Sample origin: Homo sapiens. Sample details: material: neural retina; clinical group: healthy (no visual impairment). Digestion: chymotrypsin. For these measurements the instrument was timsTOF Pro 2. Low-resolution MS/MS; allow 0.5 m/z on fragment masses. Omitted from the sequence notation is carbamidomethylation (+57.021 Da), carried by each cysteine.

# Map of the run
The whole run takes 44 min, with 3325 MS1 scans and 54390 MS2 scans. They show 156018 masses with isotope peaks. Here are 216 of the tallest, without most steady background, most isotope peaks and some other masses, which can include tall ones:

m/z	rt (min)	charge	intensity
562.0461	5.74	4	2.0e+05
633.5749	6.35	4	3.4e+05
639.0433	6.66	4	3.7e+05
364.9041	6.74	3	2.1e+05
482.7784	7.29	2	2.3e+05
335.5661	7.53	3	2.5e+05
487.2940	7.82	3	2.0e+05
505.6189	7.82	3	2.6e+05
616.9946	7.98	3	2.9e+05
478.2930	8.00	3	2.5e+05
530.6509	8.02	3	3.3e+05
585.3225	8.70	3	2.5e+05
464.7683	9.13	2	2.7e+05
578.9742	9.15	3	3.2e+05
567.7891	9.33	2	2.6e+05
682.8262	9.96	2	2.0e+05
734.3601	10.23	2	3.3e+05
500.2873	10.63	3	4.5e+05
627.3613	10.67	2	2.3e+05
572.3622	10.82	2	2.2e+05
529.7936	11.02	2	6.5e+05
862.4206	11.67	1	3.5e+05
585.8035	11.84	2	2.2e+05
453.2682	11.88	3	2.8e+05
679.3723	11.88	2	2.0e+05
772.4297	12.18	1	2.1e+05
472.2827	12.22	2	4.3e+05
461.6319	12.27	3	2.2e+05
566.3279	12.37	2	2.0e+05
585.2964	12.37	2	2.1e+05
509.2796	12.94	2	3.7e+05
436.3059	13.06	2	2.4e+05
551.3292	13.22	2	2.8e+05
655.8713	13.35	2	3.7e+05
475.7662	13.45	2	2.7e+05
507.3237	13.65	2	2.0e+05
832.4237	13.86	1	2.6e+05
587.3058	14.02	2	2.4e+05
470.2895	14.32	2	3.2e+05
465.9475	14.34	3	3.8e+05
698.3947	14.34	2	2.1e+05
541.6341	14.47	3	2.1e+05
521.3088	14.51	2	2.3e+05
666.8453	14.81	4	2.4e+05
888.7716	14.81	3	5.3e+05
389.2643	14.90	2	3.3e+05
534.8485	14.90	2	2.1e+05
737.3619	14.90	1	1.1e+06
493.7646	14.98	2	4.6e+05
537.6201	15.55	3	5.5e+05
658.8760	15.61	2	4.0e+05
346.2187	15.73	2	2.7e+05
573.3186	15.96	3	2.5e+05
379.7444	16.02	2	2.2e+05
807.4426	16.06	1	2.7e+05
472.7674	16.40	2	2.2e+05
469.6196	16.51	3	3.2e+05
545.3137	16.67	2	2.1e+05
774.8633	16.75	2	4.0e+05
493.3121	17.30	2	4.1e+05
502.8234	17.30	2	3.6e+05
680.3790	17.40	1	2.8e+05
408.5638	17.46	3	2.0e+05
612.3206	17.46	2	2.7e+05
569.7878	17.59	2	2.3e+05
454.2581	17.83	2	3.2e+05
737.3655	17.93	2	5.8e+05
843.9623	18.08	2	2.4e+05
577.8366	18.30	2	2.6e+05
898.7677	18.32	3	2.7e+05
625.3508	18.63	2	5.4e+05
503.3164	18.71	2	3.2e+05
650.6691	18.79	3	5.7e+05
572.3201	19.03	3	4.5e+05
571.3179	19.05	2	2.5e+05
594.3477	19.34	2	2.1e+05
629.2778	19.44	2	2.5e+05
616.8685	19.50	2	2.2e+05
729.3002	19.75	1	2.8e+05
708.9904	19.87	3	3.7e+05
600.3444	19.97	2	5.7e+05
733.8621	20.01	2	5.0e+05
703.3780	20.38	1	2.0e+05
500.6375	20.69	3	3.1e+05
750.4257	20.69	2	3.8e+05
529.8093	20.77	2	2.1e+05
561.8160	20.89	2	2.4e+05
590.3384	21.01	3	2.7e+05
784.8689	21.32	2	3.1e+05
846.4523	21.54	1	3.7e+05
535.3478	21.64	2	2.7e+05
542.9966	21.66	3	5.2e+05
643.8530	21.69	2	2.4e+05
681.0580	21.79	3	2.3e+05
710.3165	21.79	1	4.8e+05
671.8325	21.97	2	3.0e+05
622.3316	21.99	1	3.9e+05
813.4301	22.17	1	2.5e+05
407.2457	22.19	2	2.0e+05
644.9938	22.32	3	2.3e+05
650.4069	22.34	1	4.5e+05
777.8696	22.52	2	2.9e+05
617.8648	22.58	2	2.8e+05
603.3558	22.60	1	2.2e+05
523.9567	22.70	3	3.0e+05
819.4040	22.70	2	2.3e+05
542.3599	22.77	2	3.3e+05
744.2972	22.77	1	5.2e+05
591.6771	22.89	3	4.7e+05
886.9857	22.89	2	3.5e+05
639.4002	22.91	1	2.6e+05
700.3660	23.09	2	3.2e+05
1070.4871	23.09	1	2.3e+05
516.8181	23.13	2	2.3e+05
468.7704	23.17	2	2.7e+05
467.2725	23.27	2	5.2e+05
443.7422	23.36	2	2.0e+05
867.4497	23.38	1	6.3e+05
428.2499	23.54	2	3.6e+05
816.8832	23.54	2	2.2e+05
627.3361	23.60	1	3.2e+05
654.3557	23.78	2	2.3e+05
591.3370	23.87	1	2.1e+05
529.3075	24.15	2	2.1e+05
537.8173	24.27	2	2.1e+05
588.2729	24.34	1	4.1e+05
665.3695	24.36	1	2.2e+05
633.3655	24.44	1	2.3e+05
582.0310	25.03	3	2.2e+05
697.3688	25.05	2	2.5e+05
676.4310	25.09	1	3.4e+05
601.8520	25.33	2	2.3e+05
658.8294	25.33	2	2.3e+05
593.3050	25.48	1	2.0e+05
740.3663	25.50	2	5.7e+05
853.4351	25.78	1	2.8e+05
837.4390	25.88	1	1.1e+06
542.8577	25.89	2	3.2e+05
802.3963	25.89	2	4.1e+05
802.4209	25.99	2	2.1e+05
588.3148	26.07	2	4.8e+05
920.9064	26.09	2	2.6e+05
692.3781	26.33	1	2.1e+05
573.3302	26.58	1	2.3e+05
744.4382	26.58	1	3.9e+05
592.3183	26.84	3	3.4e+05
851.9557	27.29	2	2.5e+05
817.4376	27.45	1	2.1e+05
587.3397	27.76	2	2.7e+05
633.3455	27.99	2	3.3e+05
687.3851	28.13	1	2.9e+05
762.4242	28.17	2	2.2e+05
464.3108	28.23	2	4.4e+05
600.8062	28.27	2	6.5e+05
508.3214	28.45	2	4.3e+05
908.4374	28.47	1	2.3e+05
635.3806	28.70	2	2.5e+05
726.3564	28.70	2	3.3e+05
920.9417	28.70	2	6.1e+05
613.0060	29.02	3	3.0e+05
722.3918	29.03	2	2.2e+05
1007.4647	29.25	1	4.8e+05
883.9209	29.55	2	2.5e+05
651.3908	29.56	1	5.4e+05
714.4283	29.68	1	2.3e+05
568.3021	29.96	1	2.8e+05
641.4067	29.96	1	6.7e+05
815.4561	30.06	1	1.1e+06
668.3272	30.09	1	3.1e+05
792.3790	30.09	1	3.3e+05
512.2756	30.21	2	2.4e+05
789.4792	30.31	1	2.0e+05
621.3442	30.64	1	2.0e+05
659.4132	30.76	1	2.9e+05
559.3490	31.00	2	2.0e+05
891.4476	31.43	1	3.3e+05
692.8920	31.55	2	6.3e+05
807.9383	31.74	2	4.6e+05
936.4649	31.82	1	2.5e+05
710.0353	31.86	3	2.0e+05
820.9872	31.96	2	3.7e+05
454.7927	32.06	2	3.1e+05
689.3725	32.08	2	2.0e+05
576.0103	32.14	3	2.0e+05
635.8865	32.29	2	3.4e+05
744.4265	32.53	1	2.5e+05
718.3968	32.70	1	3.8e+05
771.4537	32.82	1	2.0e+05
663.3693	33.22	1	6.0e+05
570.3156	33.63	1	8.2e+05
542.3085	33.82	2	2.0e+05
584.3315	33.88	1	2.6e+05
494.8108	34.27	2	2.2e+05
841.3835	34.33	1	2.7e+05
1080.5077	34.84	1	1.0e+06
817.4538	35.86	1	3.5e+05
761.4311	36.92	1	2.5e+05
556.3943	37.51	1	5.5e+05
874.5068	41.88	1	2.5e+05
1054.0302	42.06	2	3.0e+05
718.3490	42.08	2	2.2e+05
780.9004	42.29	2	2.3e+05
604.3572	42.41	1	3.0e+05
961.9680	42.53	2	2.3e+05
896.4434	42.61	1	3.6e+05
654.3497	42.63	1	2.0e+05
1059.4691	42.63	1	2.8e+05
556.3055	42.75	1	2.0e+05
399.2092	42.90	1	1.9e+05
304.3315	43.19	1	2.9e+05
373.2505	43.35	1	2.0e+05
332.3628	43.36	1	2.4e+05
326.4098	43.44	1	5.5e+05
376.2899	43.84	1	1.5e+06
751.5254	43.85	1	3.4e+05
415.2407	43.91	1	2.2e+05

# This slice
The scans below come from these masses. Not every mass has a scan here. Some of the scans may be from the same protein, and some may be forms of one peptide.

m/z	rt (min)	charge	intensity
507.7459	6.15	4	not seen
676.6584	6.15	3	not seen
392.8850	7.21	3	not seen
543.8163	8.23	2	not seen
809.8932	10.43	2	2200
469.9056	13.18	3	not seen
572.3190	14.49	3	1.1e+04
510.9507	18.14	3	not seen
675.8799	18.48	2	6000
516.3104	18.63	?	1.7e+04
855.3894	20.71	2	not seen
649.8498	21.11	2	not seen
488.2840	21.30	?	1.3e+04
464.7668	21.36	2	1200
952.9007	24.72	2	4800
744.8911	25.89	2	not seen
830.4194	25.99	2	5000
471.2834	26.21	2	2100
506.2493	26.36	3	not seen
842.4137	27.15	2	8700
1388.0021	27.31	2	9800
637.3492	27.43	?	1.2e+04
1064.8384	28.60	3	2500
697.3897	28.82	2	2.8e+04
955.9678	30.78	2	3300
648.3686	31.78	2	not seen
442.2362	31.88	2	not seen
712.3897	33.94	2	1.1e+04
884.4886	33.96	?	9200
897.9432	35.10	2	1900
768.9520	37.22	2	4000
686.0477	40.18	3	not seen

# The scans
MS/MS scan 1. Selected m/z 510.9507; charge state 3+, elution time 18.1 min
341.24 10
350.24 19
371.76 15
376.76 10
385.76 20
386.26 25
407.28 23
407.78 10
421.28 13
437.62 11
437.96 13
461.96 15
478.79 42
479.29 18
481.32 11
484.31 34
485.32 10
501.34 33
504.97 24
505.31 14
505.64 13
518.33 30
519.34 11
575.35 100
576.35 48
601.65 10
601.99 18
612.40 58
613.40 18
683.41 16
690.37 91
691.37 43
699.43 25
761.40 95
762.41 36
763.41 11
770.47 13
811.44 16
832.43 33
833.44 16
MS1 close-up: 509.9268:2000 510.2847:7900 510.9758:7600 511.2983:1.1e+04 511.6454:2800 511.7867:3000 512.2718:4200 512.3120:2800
Fragment ions: 575.35 is y5, 761.40 is y7, 690.37 is y6, 612.40 is b5, 576.35 is y5+i, 691.37 is y6+i, 478.79 is b9^2, 762.41 is y7+i, 484.31 is b4, 832.43 is y8, 501.34 is y4-NH3, 518.33 is y4, 699.43 is b6, 504.97 is parent-H2O^3, 385.76 is b7^2, 350.24 is b6^2 or y10^3, 613.40 is b5+i, 833.44 is y8+i, 683.41 is b13^2, 421.28 is y3, 770.47 is b7, 519.34 is y4+i, 341.24 is a3, 376.76 is b7-H2O^2, 485.32 is b4+i
Proposed sequence: IRVDKSAADGPRVF
Chance of being right: 99%
Other contenders: none
Protein: Phenylalanine--tRNA ligase alpha subunit (FARSA, Q9Y285)

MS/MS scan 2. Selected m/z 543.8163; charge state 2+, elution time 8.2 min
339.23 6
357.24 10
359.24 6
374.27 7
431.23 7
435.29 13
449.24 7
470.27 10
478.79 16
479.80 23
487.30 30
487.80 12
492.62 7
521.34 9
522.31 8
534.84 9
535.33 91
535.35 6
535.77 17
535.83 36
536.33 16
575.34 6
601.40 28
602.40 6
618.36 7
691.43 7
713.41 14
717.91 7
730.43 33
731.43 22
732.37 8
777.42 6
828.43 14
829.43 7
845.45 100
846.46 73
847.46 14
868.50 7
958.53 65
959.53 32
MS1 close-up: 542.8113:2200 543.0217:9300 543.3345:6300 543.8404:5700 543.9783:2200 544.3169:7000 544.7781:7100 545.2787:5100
Fragment ions: 845.45 is y7, 958.53 is y8, 730.43 is y6, 959.53 is y8+i, 601.40 is y5, 479.80 is y8^2, 535.77 is parent-NH3^2, 713.41 is b6, 828.43 is y7-NH3, 357.24 is b3, 534.84 is parent-H2O^2, 374.27 is y3, 829.43 is y7-NH3+i, 339.23 is b3-H2O, 602.40 is y5+i
Proposed sequence: KLDEARKNL
Chance of being right: 99%
Other contenders: none
Protein: Phenylalanine--tRNA ligase alpha subunit (FARSA, Q9Y285)

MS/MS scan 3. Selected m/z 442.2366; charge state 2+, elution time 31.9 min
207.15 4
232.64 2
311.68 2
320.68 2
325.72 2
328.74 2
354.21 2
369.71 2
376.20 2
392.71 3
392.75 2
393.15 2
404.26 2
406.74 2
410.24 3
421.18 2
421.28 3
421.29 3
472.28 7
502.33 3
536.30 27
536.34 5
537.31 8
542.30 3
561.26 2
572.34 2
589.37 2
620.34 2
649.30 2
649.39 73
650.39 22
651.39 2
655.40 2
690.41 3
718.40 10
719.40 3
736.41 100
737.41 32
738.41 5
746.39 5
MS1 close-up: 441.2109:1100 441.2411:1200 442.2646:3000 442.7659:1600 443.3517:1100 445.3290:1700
Fragment ions: 736.41 is y6, 649.39 is y5, 737.41 is y6+i, 536.30 is y4, 650.39 is y5+i, 718.40 is b6, 207.15 is a2, 421.28 is y3, 690.41 is a6, 404.26 is y3-NH3
Proposed sequence: FSIDRVF
Chance of being right: 99%
Other contenders: none
Protein: Phenylalanine--tRNA ligase alpha subunit (FARSA, Q9Y285)

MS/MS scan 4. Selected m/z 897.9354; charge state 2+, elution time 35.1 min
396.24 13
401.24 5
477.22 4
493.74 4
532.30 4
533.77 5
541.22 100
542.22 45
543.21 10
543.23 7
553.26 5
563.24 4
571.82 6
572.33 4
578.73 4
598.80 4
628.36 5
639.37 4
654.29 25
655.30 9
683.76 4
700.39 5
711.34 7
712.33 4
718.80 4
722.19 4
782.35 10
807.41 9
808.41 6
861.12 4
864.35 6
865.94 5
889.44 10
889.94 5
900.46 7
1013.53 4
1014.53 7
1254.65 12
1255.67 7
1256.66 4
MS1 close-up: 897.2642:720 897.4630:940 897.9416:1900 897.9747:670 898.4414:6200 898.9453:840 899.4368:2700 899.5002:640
Fragment ions: 541.22 is y4, 542.22 is y4+i, 654.29 is y5, 1254.65 is b11, 782.35 is y6, 807.41 is b14^2, 655.30 is y5+i, 1255.67 is b11+i, 900.46 is b8, 700.39 is b6, 1013.53 is b9, 532.30 is b4
Proposed sequence: FLRDPAEALQLPM[Oxidation]DY
Chance of being right: 99%
Other contenders: none
Protein: Phenylalanine--tRNA ligase alpha subunit (FARSA, Q9Y285)

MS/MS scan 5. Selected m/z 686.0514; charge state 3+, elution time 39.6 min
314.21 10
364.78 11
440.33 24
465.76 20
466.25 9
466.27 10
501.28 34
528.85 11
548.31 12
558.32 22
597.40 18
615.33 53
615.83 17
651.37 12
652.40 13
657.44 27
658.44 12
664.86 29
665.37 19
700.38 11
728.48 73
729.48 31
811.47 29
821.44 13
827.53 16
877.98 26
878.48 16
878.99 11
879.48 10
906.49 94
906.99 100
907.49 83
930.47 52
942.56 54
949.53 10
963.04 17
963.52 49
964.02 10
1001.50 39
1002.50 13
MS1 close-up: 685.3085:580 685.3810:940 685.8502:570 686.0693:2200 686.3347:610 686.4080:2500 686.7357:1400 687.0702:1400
Fragment ions: 906.49 is b17^2, 728.48 is y7, 942.56 is y9, 615.33 is b11^2, 930.47 is b8, 963.52 is b18^2, 1001.50 is b9, 501.28 is b9^2, 729.48 is y7+i, 664.86 is b12^2, 657.44 is y6, 877.98 is b16^2, 440.33 is b4, 465.76 is b8^2, 827.53 is y8, 652.40 is b6, 821.44 is b15^2, 1002.50 is b9+i, 658.44 is y6+i, 700.38 is b13^2, 364.78 is y7^2
Proposed sequence: VRLAPDYDALDVANKIGII
Chance of being right: 99%
Other contenders: none
Protein: Large ribosomal subunit protein uL23 (RPL23A, P62750)

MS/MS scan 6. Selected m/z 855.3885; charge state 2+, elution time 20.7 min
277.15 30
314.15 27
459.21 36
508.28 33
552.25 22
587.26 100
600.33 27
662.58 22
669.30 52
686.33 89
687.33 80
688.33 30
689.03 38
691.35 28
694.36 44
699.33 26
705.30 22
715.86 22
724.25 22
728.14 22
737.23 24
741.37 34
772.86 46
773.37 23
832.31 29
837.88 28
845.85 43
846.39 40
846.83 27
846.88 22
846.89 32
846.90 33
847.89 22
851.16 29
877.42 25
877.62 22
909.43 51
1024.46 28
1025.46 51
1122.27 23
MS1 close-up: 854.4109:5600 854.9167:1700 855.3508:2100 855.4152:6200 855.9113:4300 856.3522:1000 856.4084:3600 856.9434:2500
Fragment ions: 587.26 is b5, 686.33 is b6, 669.30 is b6-NH3, 909.43 is y9, 772.86 is b15^2, 694.36 is y6, 846.39 is parent-H2O^2, 459.21 is b4, 508.28 is y4, 277.15 is y2-H2O, 1024.46 is y10, 314.15 is b3-NH3, 773.37 is a7
Proposed sequence: DNTQQVDGSASVGREF
Chance of being right: 90%
Other contenders: none
Protein: Band 4.1-like protein 1 (EPB41L1, Q9H4G0)

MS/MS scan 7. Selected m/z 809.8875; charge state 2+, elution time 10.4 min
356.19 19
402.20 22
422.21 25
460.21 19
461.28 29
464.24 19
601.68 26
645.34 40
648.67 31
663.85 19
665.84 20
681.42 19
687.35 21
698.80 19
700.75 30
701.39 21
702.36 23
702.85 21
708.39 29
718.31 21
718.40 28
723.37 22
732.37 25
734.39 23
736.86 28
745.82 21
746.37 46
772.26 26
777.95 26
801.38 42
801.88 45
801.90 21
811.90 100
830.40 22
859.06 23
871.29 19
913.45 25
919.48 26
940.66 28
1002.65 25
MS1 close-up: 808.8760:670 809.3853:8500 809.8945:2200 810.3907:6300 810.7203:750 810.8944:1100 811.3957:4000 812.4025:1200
Fragment ions: 801.38 is parent-H2O^2, 461.28 is y4, 718.40 is y6, 772.26 is b7, 702.36 is y12^2, 830.40 is y7-NH3, 701.39 is b6
Proposed sequence: SQDQLEAEEKARSQ
Chance of being right: 55%
Other contenders: none
Protein: SNW domain-containing protein 1 (SNW1, Q13573), if the peptide is right

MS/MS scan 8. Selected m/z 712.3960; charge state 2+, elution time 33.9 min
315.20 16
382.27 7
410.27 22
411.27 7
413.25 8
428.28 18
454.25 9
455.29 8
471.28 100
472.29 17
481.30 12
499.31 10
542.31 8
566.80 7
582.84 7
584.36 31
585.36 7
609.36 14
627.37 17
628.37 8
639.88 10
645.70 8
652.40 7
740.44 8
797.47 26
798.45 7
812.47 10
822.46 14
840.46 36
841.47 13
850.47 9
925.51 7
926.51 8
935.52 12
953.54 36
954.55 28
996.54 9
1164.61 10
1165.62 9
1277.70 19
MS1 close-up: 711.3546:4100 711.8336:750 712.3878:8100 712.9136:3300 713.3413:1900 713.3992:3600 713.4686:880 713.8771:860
Fragment ions: 471.28 is y4, 953.54 is b11, 840.46 is b10, 584.36 is y5, 797.47 is y8, 410.27 is b5-H2O, 1277.70 is b14, 428.28 is b5, 627.37 is b7, 472.29 is y4+i, 315.20 is b4, 822.46 is b10-H2O, 609.36 is b7-H2O, 841.47 is b10+i, 935.52 is b11-H2O, 481.30 is b6-H2O, 812.47 is a10, 499.31 is b6, 1164.61 is b13, 454.25 is y4-NH3, 1165.62 is b13+i, 996.54 is y10, 740.44 is y7, 628.37 is b7+i, 585.36 is y5+i, 798.45 is y8+i
Proposed sequence: GGVTIAQGGVLPNIQ
Chance of being right: 99%
Other contenders: none
Protein: Histone H2AX (H2AX, P16104) (or a close relative)

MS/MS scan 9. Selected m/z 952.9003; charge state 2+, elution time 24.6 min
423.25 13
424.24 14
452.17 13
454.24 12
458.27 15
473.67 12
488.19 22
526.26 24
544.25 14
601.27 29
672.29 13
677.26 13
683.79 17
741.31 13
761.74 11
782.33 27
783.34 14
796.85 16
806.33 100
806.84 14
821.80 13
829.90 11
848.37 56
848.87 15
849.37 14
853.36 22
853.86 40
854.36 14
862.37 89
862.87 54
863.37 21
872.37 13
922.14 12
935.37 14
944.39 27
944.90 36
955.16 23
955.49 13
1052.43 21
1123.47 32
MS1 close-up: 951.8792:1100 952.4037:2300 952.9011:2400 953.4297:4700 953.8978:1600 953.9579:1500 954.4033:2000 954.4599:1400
Fragment ions: 862.37 is b17^2, 848.37 is b8, 1123.47 is b11, 782.33 is y7, 853.36 is y8, 1052.43 is b10, 458.27 is b4, 424.24 is y3, 783.34 is y7+i, 741.31 is b15^2
Proposed sequence: NQSKGMDSGFAGGEDEIY
Chance of being right: 90%
Other contenders: none
Protein: SNW domain-containing protein 1 (SNW1, Q13573)

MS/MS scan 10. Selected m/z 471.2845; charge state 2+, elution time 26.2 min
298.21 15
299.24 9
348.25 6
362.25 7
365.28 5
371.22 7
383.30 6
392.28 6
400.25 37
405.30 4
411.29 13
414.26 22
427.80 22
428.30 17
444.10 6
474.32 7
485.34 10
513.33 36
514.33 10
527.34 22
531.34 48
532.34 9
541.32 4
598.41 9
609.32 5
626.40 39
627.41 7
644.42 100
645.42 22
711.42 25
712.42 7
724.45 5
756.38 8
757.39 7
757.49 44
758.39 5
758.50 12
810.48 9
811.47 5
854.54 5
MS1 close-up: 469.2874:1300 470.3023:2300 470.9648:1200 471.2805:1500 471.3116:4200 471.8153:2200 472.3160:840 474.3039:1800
Fragment ions: 644.42 is y6, 531.34 is y5, 757.49 is y7, 711.42 is b7, 645.42 is y6+i, 427.80 is y8^2, 298.21 is b3, 411.29 is b4, 810.48 is b8, 532.34 is y5+i, 474.32 is y4, 712.42 is b7+i, 383.30 is a4, 811.47 is b8+i, 854.54 is y8, 758.39 is y7+i
Proposed sequence: SPIIGKDVL
Chance of being right: 99%
Other contenders: none
Protein: Band 4.1-like protein 1 (EPB41L1, Q9H4G0)

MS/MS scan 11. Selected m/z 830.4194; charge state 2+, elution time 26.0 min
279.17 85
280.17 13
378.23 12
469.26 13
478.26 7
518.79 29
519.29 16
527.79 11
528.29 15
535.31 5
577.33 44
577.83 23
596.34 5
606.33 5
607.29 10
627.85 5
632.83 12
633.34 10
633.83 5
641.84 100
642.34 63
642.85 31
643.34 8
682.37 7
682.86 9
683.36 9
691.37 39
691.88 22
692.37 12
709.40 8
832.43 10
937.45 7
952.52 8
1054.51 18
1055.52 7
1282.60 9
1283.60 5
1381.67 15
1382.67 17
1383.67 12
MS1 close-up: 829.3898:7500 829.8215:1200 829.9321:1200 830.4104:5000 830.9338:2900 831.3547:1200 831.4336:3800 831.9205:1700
Fragment ions: 641.84 is b12^2, 279.17 is y2, 577.33 is b11^2, 691.37 is b13^2, 1054.51 is b10, 1381.67 is b13, 378.23 is y3, 527.79 is b10^2, 1282.60 is b12, 937.45 is b9-H2O, 478.26 is b9^2, 1055.52 is b10+i, 682.37 is b13-H2O^2, 606.33 is y5, 1283.60 is b12+i, 596.34 is b5
Proposed sequence: RINPDGSQSVVEVPY
Chance of being right: 90%
Other contenders: none
Protein: Protein canopy homolog 2 (CNPY2, Q9Y2B0)

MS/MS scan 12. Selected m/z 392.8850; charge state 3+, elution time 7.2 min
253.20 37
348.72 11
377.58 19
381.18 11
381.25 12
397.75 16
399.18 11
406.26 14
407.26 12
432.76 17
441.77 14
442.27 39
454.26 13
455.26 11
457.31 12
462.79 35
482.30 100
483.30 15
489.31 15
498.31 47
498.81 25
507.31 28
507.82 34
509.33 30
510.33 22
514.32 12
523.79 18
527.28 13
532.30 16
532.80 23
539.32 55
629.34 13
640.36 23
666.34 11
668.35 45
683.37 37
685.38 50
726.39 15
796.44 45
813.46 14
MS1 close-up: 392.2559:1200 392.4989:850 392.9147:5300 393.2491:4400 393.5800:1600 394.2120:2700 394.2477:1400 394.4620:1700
Fragment ions: 482.30 is b4, 539.32 is b5, 498.31 is b9^2, 796.44 is b7, 668.35 is b6, 253.20 is y2, 462.79 is b8^2, 509.33 is y4, 532.30 is y9^2, 483.30 is b4+i, 489.31 is b9-H2O^2, 381.25 is y3
Proposed sequence: IRPDGEKKAY
Chance of being right: 99%
Other contenders: none
Protein: Large ribosomal subunit protein uL23 (RPL23A, P62750)

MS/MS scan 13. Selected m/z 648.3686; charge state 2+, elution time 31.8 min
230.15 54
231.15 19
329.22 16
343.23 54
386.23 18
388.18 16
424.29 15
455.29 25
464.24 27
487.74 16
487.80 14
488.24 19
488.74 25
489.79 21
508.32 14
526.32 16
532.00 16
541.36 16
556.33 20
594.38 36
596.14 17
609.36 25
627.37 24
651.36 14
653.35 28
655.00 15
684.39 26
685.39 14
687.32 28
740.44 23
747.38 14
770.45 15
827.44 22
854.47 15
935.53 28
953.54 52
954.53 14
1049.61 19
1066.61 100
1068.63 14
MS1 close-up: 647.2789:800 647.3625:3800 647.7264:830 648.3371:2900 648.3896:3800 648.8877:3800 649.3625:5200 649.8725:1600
Fragment ions: 1066.61 is b12, 230.15 is y2, 343.23 is y3, 953.54 is b11, 594.38 is b7-H2O, 935.53 is b11-H2O, 684.39 is y7, 740.44 is b8, 556.33 is y6, 1049.61 is b12-NH3, 541.36 is b6, 424.29 is y4-H2O, 854.47 is b10, 954.53 is b11+i, 1068.63 is y11, 685.39 is y7+i
Proposed sequence: LGGVTIAQGGVLPN
Chance of being right: 99%
Other contenders: none
Protein: Histone H2AX (H2AX, P16104) (or a close relative)

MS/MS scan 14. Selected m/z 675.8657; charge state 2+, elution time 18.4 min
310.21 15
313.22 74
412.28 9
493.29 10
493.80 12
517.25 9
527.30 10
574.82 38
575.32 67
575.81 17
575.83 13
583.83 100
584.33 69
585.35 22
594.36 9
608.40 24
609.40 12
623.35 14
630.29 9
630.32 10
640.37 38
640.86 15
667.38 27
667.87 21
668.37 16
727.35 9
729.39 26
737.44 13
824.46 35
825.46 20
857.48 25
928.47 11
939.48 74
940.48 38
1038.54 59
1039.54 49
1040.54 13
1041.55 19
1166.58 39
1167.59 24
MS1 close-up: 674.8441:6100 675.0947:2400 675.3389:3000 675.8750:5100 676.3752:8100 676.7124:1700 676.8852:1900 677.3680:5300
Fragment ions: 583.83 is y10^2, 313.22 is b3, 939.48 is y8, 1038.54 is y9, 1039.54 is y9+i, 1166.58 is y10, 640.37 is y11^2, 940.48 is y8+i, 824.46 is y7, 1167.59 is y10+i, 608.40 is y5, 825.46 is y7+i, 1041.55 is b10, 310.21 is y2, 737.44 is y6, 609.40 is y5+i, 928.47 is b9, 527.30 is b5, 412.28 is b4
Proposed sequence: AIQVDSEGKIKY
Chance of being right: 99%
Other contenders: none
Protein: SNW domain-containing protein 1 (SNW1, Q13573)

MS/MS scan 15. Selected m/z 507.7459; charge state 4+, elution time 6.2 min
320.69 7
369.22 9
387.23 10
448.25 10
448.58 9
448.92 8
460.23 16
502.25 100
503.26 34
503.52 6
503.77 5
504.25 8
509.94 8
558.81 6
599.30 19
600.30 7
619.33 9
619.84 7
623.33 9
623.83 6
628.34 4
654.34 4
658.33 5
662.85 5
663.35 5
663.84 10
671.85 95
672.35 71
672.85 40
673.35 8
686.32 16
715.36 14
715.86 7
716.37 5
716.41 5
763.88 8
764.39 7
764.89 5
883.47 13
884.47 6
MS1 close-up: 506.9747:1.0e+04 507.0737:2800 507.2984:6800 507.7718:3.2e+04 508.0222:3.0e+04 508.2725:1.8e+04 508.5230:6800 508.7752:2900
Fragment ions: 502.25 is b4, 671.85 is y11^2, 503.26 is b4+i, 599.30 is b5 or b10^2, 460.23 is y4, 686.32 is b6, 715.36 is y12^2, 387.23 is b3, 448.58 is y11^3, 623.33 is y10^2, 369.22 is b3-H2O, 509.94 is y13^3, 763.88 is y13^2, 558.81 is y9^2, 662.85 is y11-H2O^2, 658.33 is a6
Proposed sequence: RETDPSPEERDKKPQES
Chance of being right: 99%
Other contenders: none
Protein: Band 4.1-like protein 1 (EPB41L1, Q9H4G0)

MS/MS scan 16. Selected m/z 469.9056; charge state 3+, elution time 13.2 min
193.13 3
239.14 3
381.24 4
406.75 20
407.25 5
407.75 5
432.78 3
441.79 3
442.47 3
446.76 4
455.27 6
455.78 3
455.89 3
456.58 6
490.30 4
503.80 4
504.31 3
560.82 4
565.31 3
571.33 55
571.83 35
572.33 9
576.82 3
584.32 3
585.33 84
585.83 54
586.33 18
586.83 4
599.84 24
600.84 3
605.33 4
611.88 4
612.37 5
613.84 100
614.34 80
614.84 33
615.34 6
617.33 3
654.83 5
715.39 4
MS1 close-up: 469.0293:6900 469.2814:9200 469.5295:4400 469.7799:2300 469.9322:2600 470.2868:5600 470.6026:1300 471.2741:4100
Fragment ions: 613.84 is b11^2, 585.33 is b10^2, 406.75 is b7^2, 455.27 is b8^2, 654.83 is y11^2, 715.39 is b6, 503.80 is b9^2, 239.14 is y2
Proposed sequence: VSSRREPPPYGY
Chance of being right: 99%
Other contenders: none
Protein: SNW domain-containing protein 1 (SNW1, Q13573)

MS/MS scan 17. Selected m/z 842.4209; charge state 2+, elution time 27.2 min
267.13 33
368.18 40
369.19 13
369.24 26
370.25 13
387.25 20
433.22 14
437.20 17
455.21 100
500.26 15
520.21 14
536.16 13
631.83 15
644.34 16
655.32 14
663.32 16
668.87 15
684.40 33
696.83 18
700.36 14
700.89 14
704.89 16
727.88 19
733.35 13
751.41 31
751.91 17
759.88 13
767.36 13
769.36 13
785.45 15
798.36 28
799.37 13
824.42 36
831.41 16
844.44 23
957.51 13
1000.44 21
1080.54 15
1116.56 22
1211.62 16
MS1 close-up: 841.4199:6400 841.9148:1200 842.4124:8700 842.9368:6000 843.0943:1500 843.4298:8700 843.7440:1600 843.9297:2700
Fragment ions: 455.21 is y4, 368.18 is y3, 267.13 is y2, 684.40 is b7, 798.36 is y7, 1116.56 is b11, 1000.44 is y9, 387.25 is b4, 437.20 is y4-H2O, 1211.62 is b12-H2O, 785.45 is b8, 767.36 is b8-H2O, 799.37 is y7+i
Proposed sequence: IATTPSITTETISTTM[Oxidation]
Chance of being right: 99%
Other contenders: none
Protein: Band 4.1-like protein 1 (EPB41L1, Q9H4G0)

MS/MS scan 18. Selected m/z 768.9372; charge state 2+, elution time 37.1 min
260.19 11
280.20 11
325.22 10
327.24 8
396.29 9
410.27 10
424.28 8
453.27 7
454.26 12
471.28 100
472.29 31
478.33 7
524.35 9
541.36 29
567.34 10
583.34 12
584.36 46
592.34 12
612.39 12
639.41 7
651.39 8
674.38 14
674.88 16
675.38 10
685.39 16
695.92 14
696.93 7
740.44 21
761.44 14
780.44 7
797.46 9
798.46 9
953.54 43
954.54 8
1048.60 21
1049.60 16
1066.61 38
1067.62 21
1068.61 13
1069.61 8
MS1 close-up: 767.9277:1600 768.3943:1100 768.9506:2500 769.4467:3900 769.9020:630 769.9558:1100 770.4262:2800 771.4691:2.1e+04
Against scan 8, this peptide measures about 113.08 Da heavier. Shared peaks include scan 8's y4 and y5. Shifted by that mass: that scan's b5 to 541.36 (b6 here), b6 to 612.39 (b7 here), b10 to 953.54 (b11 here), b11 to 1066.61 (b12 here).
Fragment ions: 471.28 is y4, 584.36 is y5, 953.54 is b11, 1066.61 is b12, 472.29 is y4+i, 541.36 is b6, 1067.62 is b12+i, 740.44 is y7 or b8, 1048.60 is b12-H2O, 454.26 is y4-NH3, 612.39 is b7, 260.19 is y2, 567.34 is y5-NH3, 410.27 is b5-H2O, 797.46 is y8 or b9, 524.35 is b6-NH3, 327.24 is b4, 954.54 is b11+i, 453.27 is y4-H2O
Proposed sequence: LGGVTIAQGGVLPNIQ
Chance of being right: 99%
Other contenders: none
Protein: Histone H2AX (H2AX, P16104) (or a close relative)

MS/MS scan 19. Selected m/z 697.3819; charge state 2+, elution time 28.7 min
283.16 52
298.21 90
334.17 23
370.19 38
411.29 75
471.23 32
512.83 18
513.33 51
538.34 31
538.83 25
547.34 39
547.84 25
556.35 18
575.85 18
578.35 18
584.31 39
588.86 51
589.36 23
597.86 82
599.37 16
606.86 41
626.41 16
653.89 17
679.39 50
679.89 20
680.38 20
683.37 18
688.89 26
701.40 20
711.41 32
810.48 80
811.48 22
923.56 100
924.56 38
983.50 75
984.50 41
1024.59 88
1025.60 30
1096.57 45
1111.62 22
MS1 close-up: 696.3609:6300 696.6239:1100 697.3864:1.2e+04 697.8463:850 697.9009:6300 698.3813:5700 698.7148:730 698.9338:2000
Relative to scan 10, the neutral mass is about 452.19 Da heavier. Recurring here: scan 10's b3, b4, b7 and b8. Moved by the same mass, divided by the ion's charge: that scan's y5 to 983.50 (y9 here), y6 to 1096.57 (y10 here), y8^2 to 653.89 (y12^2 here).
Fragment ions: 923.56 is b9, 298.21 is b3, 1024.59 is b10, 810.48 is b8, 983.50 is y9, 411.29 is b4, 283.16 is y2, 1096.57 is y10, 984.50 is y9+i, 606.86 is b12^2, 584.31 is y5, 924.56 is b9+i, 370.19 is y3, 471.23 is y4, 711.41 is b7, 1025.60 is b10+i, 1111.62 is b11, 811.48 is b8+i, 512.83 is b10^2, 578.35 is b6-H2O, 683.37 is y6, 556.35 is b11^2, 653.89 is y12^2
Proposed sequence: SPIIGKDVLTSTY
Chance of being right: 99%
Other contenders: none
Protein: Band 4.1-like protein 1 (EPB41L1, Q9H4G0)

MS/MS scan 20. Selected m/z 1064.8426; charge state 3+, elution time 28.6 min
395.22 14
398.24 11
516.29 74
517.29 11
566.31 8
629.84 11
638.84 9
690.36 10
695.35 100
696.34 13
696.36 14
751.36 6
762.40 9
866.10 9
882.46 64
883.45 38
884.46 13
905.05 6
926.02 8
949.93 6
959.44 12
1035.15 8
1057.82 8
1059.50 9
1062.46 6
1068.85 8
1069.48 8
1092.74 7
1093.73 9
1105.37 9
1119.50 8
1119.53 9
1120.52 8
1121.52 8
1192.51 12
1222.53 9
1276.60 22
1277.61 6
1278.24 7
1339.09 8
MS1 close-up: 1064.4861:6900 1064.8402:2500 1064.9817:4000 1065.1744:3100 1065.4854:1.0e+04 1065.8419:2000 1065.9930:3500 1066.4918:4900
Fragment ions: 695.35 is b7, 516.29 is y5, 882.46 is y9, 883.45 is y9+i, 1276.60 is y13, 696.34 is b7+i, 959.44 is b19^2, 398.24 is b4, 517.29 is y5+i, 1119.53 is b11, 1339.09 is b27^2, 566.31 is b6, 949.93 is b19-H2O^2, 1277.61 is y13+i
Proposed sequence: ATQPPAEPPTEPPAQSSTEPPAEPPTAPSAEL
Chance of being right: 60%
Other contenders: none
Protein: Aryl-hydrocarbon-interacting protein-like 1 (AIPL1, Q9NZN9), if the peptide is right

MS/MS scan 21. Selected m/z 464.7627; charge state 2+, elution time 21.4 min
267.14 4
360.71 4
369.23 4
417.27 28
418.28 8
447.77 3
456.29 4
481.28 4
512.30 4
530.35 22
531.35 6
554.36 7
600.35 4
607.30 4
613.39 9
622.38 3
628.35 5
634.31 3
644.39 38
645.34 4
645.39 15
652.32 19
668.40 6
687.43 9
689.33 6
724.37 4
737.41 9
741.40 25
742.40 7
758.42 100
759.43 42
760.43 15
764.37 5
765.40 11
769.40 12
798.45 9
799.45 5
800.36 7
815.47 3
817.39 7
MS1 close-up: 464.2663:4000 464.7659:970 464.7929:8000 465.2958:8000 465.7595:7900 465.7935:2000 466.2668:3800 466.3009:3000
Fragment ions: 758.42 is y6, 759.43 is y6+i, 644.39 is y5, 417.27 is y3, 741.40 is y6-NH3, 530.35 is y4, 769.40 is a7, 418.28 is y3+i, 742.40 is y6-NH3+i, 531.35 is y4+i, 668.40 is b6, 645.34 is y5+i, 267.14 is b3-H2O
Proposed sequence: GINNIREL
Chance of being right: 99%
Other contenders: none
Protein: Phenylalanine--tRNA ligase alpha subunit (FARSA, Q9Y285)

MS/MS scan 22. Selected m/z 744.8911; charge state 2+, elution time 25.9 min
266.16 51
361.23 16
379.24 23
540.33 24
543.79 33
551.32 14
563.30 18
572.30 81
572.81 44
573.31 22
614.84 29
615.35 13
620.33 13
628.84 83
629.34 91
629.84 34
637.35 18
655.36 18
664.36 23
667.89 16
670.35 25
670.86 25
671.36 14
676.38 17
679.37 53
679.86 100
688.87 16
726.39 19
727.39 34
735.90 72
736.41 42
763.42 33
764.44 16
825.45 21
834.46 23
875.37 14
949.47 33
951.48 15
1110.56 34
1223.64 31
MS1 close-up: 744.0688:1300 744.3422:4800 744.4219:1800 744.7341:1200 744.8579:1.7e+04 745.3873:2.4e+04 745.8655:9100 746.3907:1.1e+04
Fragment ions: 628.84 is b12^2, 572.30 is b11^2, 735.90 is parent-H2O^2, 679.37 is b13^2, 266.16 is b2, 1110.56 is y11, 949.47 is b9, 543.79 is b10^2, 763.42 is b7, 1223.64 is y12, 540.33 is y5, 379.24 is b3, 664.36 is b6, 834.46 is b8, 825.45 is y8, 726.39 is y7, 655.36 is y6, 637.35 is y6-H2O, 676.38 is y13^2, 361.23 is b3-H2O, 764.44 is b7+i
Proposed sequence: HQIEGVVADHGLTL
Chance of being right: 99%
Other contenders: none
Protein: Phenylalanine--tRNA ligase alpha subunit (FARSA, Q9Y285)

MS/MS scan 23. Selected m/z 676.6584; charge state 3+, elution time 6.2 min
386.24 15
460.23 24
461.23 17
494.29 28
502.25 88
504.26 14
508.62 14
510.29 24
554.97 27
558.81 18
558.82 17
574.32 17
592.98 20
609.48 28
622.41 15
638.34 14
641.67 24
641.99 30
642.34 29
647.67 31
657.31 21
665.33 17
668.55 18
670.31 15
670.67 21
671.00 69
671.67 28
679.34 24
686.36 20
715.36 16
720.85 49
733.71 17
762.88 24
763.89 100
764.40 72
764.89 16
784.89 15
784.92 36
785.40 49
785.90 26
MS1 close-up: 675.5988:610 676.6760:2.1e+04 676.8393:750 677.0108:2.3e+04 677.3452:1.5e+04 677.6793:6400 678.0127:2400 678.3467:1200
Same neutral mass as scan 15, at another charge and at about the same time. Recurring here: scan 15's b4, b6, y4, y9^2, y12^2 and y13^2.
Fragment ions: 763.89 is y13^2, 502.25 is b4, 671.00 is parent-H2O^3, 720.85 is b12^2, 784.92 is b13^2, 494.29 is y8^2, 460.23 is y4, 686.36 is b6, 558.81 is y9^2, 715.36 is y12^2
Proposed sequence: RETDPSPEERDKKPQES
Chance of being right: 90%
Other contenders: none
Protein: Band 4.1-like protein 1 (EPB41L1, Q9H4G0)

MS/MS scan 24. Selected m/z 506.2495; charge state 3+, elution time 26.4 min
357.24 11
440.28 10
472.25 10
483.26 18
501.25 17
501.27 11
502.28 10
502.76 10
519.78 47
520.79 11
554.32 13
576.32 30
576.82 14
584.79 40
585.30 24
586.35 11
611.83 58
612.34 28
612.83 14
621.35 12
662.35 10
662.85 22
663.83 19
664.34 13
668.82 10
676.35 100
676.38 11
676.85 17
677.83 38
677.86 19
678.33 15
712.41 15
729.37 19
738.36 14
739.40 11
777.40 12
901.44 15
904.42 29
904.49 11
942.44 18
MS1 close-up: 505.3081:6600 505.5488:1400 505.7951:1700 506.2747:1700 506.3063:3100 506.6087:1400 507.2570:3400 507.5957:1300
Fragment ions: 676.35 is b12^2, 611.83 is b11^2, 519.78 is b9^2, 576.32 is b10^2, 729.37 is b6, 483.26 is b4-H2O, 501.25 is b4, 901.44 is b8
Proposed sequence: RNETLDATHLAEF
Chance of being right: 99%
Other contenders: none
Protein: Phenylalanine--tRNA ligase alpha subunit (FARSA, Q9Y285)

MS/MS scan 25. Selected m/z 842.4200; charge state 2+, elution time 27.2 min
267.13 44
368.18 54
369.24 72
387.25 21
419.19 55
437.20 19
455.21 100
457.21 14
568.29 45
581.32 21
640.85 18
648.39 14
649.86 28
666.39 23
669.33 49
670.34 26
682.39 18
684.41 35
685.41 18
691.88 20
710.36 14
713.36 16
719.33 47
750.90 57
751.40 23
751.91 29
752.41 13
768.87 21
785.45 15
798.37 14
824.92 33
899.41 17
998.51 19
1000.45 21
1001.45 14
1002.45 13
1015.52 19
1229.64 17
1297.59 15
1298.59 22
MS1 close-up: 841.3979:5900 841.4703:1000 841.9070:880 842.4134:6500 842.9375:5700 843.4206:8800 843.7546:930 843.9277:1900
Same precursor as scan 17 and at about the same time. Recurring here: that scan's b4, b7, b8, y2, y3, y4, y7 and y9.
Fragment ions: 455.21 is y4, 369.24 is b4-H2O, 368.18 is y3, 669.33 is y6, 568.29 is y5, 267.13 is y2, 684.41 is b7, 670.34 is y6+i, 666.39 is b7-H2O, 387.25 is b4, 1000.45 is y9, 437.20 is y4-H2O, 1015.52 is b10, 685.41 is b7+i, 899.41 is y8, 1229.64 is b12, 785.45 is b8, 1297.59 is y12, 1001.45 is y9+i, 798.37 is y7
Proposed sequence: IATTPSITTETISTTM[Oxidation]
Chance of being right: 99%
Other contenders: none
Protein: Band 4.1-like protein 1 (EPB41L1, Q9H4G0)

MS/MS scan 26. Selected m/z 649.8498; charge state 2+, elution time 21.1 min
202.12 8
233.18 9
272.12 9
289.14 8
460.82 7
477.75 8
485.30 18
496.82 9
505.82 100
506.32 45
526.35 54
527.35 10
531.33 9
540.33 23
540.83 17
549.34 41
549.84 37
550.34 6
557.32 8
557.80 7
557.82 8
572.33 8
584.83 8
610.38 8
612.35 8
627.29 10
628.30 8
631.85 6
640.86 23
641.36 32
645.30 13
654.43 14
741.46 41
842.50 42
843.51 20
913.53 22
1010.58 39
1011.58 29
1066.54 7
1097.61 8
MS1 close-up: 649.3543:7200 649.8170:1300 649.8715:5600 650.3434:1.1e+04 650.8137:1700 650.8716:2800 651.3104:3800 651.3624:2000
Fragment ions: 505.82 is y10^2, 526.35 is y5, 842.50 is y8, 549.34 is y11^2, 741.46 is y7, 1010.58 is y10, 1011.58 is y10+i, 540.33 is b6-H2O or y11-H2O^2, 640.86 is parent-H2O^2, 913.53 is y9, 843.51 is y8+i, 654.43 is y6, 645.30 is b7, 627.29 is b7-H2O, 527.35 is y5+i, 496.82 is y10-H2O^2, 272.12 is b3-NH3, 233.18 is y2, 1097.61 is y11, 202.12 is b2, 289.14 is b3, 1066.54 is b11
Proposed sequence: SNSPATSKPPVTL
Chance of being right: 99%
Other contenders: none
Protein: Poly(rC)-binding protein 3 (PCBP3, P57721)

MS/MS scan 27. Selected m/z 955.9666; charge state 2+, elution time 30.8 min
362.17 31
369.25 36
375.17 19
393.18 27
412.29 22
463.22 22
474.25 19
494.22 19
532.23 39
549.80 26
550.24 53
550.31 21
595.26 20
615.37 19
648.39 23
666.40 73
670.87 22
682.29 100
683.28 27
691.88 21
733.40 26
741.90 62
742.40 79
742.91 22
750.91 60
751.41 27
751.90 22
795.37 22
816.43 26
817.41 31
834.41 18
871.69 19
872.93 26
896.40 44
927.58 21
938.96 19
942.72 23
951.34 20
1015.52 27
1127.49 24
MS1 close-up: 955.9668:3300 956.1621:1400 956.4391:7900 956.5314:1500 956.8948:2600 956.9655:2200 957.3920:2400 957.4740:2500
Relative to scan 17, this peptide measures about 227.09 Da heavier. Moved by the same mass: scan 17's y2 to 494.22 (y4 here), y3 to 595.26 (y5 here), y4 to 682.29 (y6 here).
Fragment ions: 682.29 is y6, 666.40 is b7-H2O, 896.40 is y8, 369.25 is b4-H2O, 1015.52 is b10, 683.28 is y6+i, 393.18 is y3, 795.37 is y7, 595.26 is y5, 375.17 is y3-H2O, 494.22 is y4
Proposed sequence: IATTPSITTETISTTMEN
Chance of being right: 90%
Other contenders: none
Protein: Band 4.1-like protein 1 (EPB41L1, Q9H4G0)

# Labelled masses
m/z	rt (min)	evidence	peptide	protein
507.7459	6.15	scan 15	RETDPSPEERDKKPQES	EPB41L1
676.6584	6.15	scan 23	RETDPSPEERDKKPQES	EPB41L1
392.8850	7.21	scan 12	IRPDGEKKAY	RPL23A
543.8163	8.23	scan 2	KLDEARKNL	FARSA
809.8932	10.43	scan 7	SQDQLEAEEKARSQ (uncertain)	SNW1, if the peptide is right
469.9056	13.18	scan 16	VSSRREPPPYGY	SNW1
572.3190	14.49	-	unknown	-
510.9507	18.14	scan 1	IRVDKSAADGPRVF	FARSA
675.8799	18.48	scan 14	AIQVDSEGKIKY	SNW1
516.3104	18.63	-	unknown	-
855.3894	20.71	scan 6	DNTQQVDGSASVGREF	EPB41L1
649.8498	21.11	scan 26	SNSPATSKPPVTL	PCBP3
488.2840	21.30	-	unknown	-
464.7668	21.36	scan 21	GINNIREL	FARSA
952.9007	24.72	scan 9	NQSKGMDSGFAGGEDEIY	SNW1
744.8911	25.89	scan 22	HQIEGVVADHGLTL	FARSA
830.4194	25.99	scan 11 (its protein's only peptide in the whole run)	RINPDGSQSVVEVPY	CNPY2 (rests on one peptide)
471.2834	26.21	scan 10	SPIIGKDVL	EPB41L1
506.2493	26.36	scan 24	RNETLDATHLAEF	FARSA
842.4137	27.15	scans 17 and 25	IATTPSITTETISTTM[Oxidation]	EPB41L1
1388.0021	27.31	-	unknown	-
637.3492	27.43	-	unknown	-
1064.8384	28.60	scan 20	ATQPPAEPPTEPPAQSSTEPPAEPPTAPSAEL (uncertain)	AIPL1, if the peptide is right
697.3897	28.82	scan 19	SPIIGKDVLTSTY	EPB41L1
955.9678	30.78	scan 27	IATTPSITTETISTTMEN	EPB41L1
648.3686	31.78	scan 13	LGGVTIAQGGVLPN	H2AX (or a close relative)
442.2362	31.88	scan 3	FSIDRVF	FARSA
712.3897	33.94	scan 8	GGVTIAQGGVLPNIQ	H2AX (or a close relative)
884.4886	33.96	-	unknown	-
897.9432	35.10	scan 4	FLRDPAEALQLPM[Oxidation]DY	FARSA
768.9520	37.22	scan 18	LGGVTIAQGGVLPNIQ	H2AX (or a close relative)
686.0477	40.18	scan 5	VRLAPDYDALDVANKIGII	RPL23A

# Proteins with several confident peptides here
- Scans 1, 2, 3, 4, 21, 22 and 24: 7 peptides of Phenylalanine--tRNA ligase alpha subunit (FARSA, Q9Y285). These scans cover residues 113-126, 278-292, 315-323, 351-384 and 470-477 of its 508 residues.
- Scans 5 and 12: 2 peptides of Large ribosomal subunit protein uL23 (RPL23A, P62750). These scans cover residues 128-156 of its 156 residues.
- Scans 6, 10, 15, 17, 19, 23, 25 and 27: 6 peptides of Band 4.1-like protein 1 (EPB41L1, Q9H4G0). These scans cover residues 725-758, 784-796 and 865-881 of its 881 residues.
- Scans 8, 13 and 18: 3 peptides of Histone H2AX (H2AX, P16104). These scans cover residues 98-113 of its 143 residues. Each could also come from a close relative.
- Scans 9, 14 and 16: 3 peptides of SNW domain-containing protein 1 (SNW1, Q13573). These scans cover residues 35-46, 87-98 and 413-430 of its 536 residues. Scan 7 may belong here too.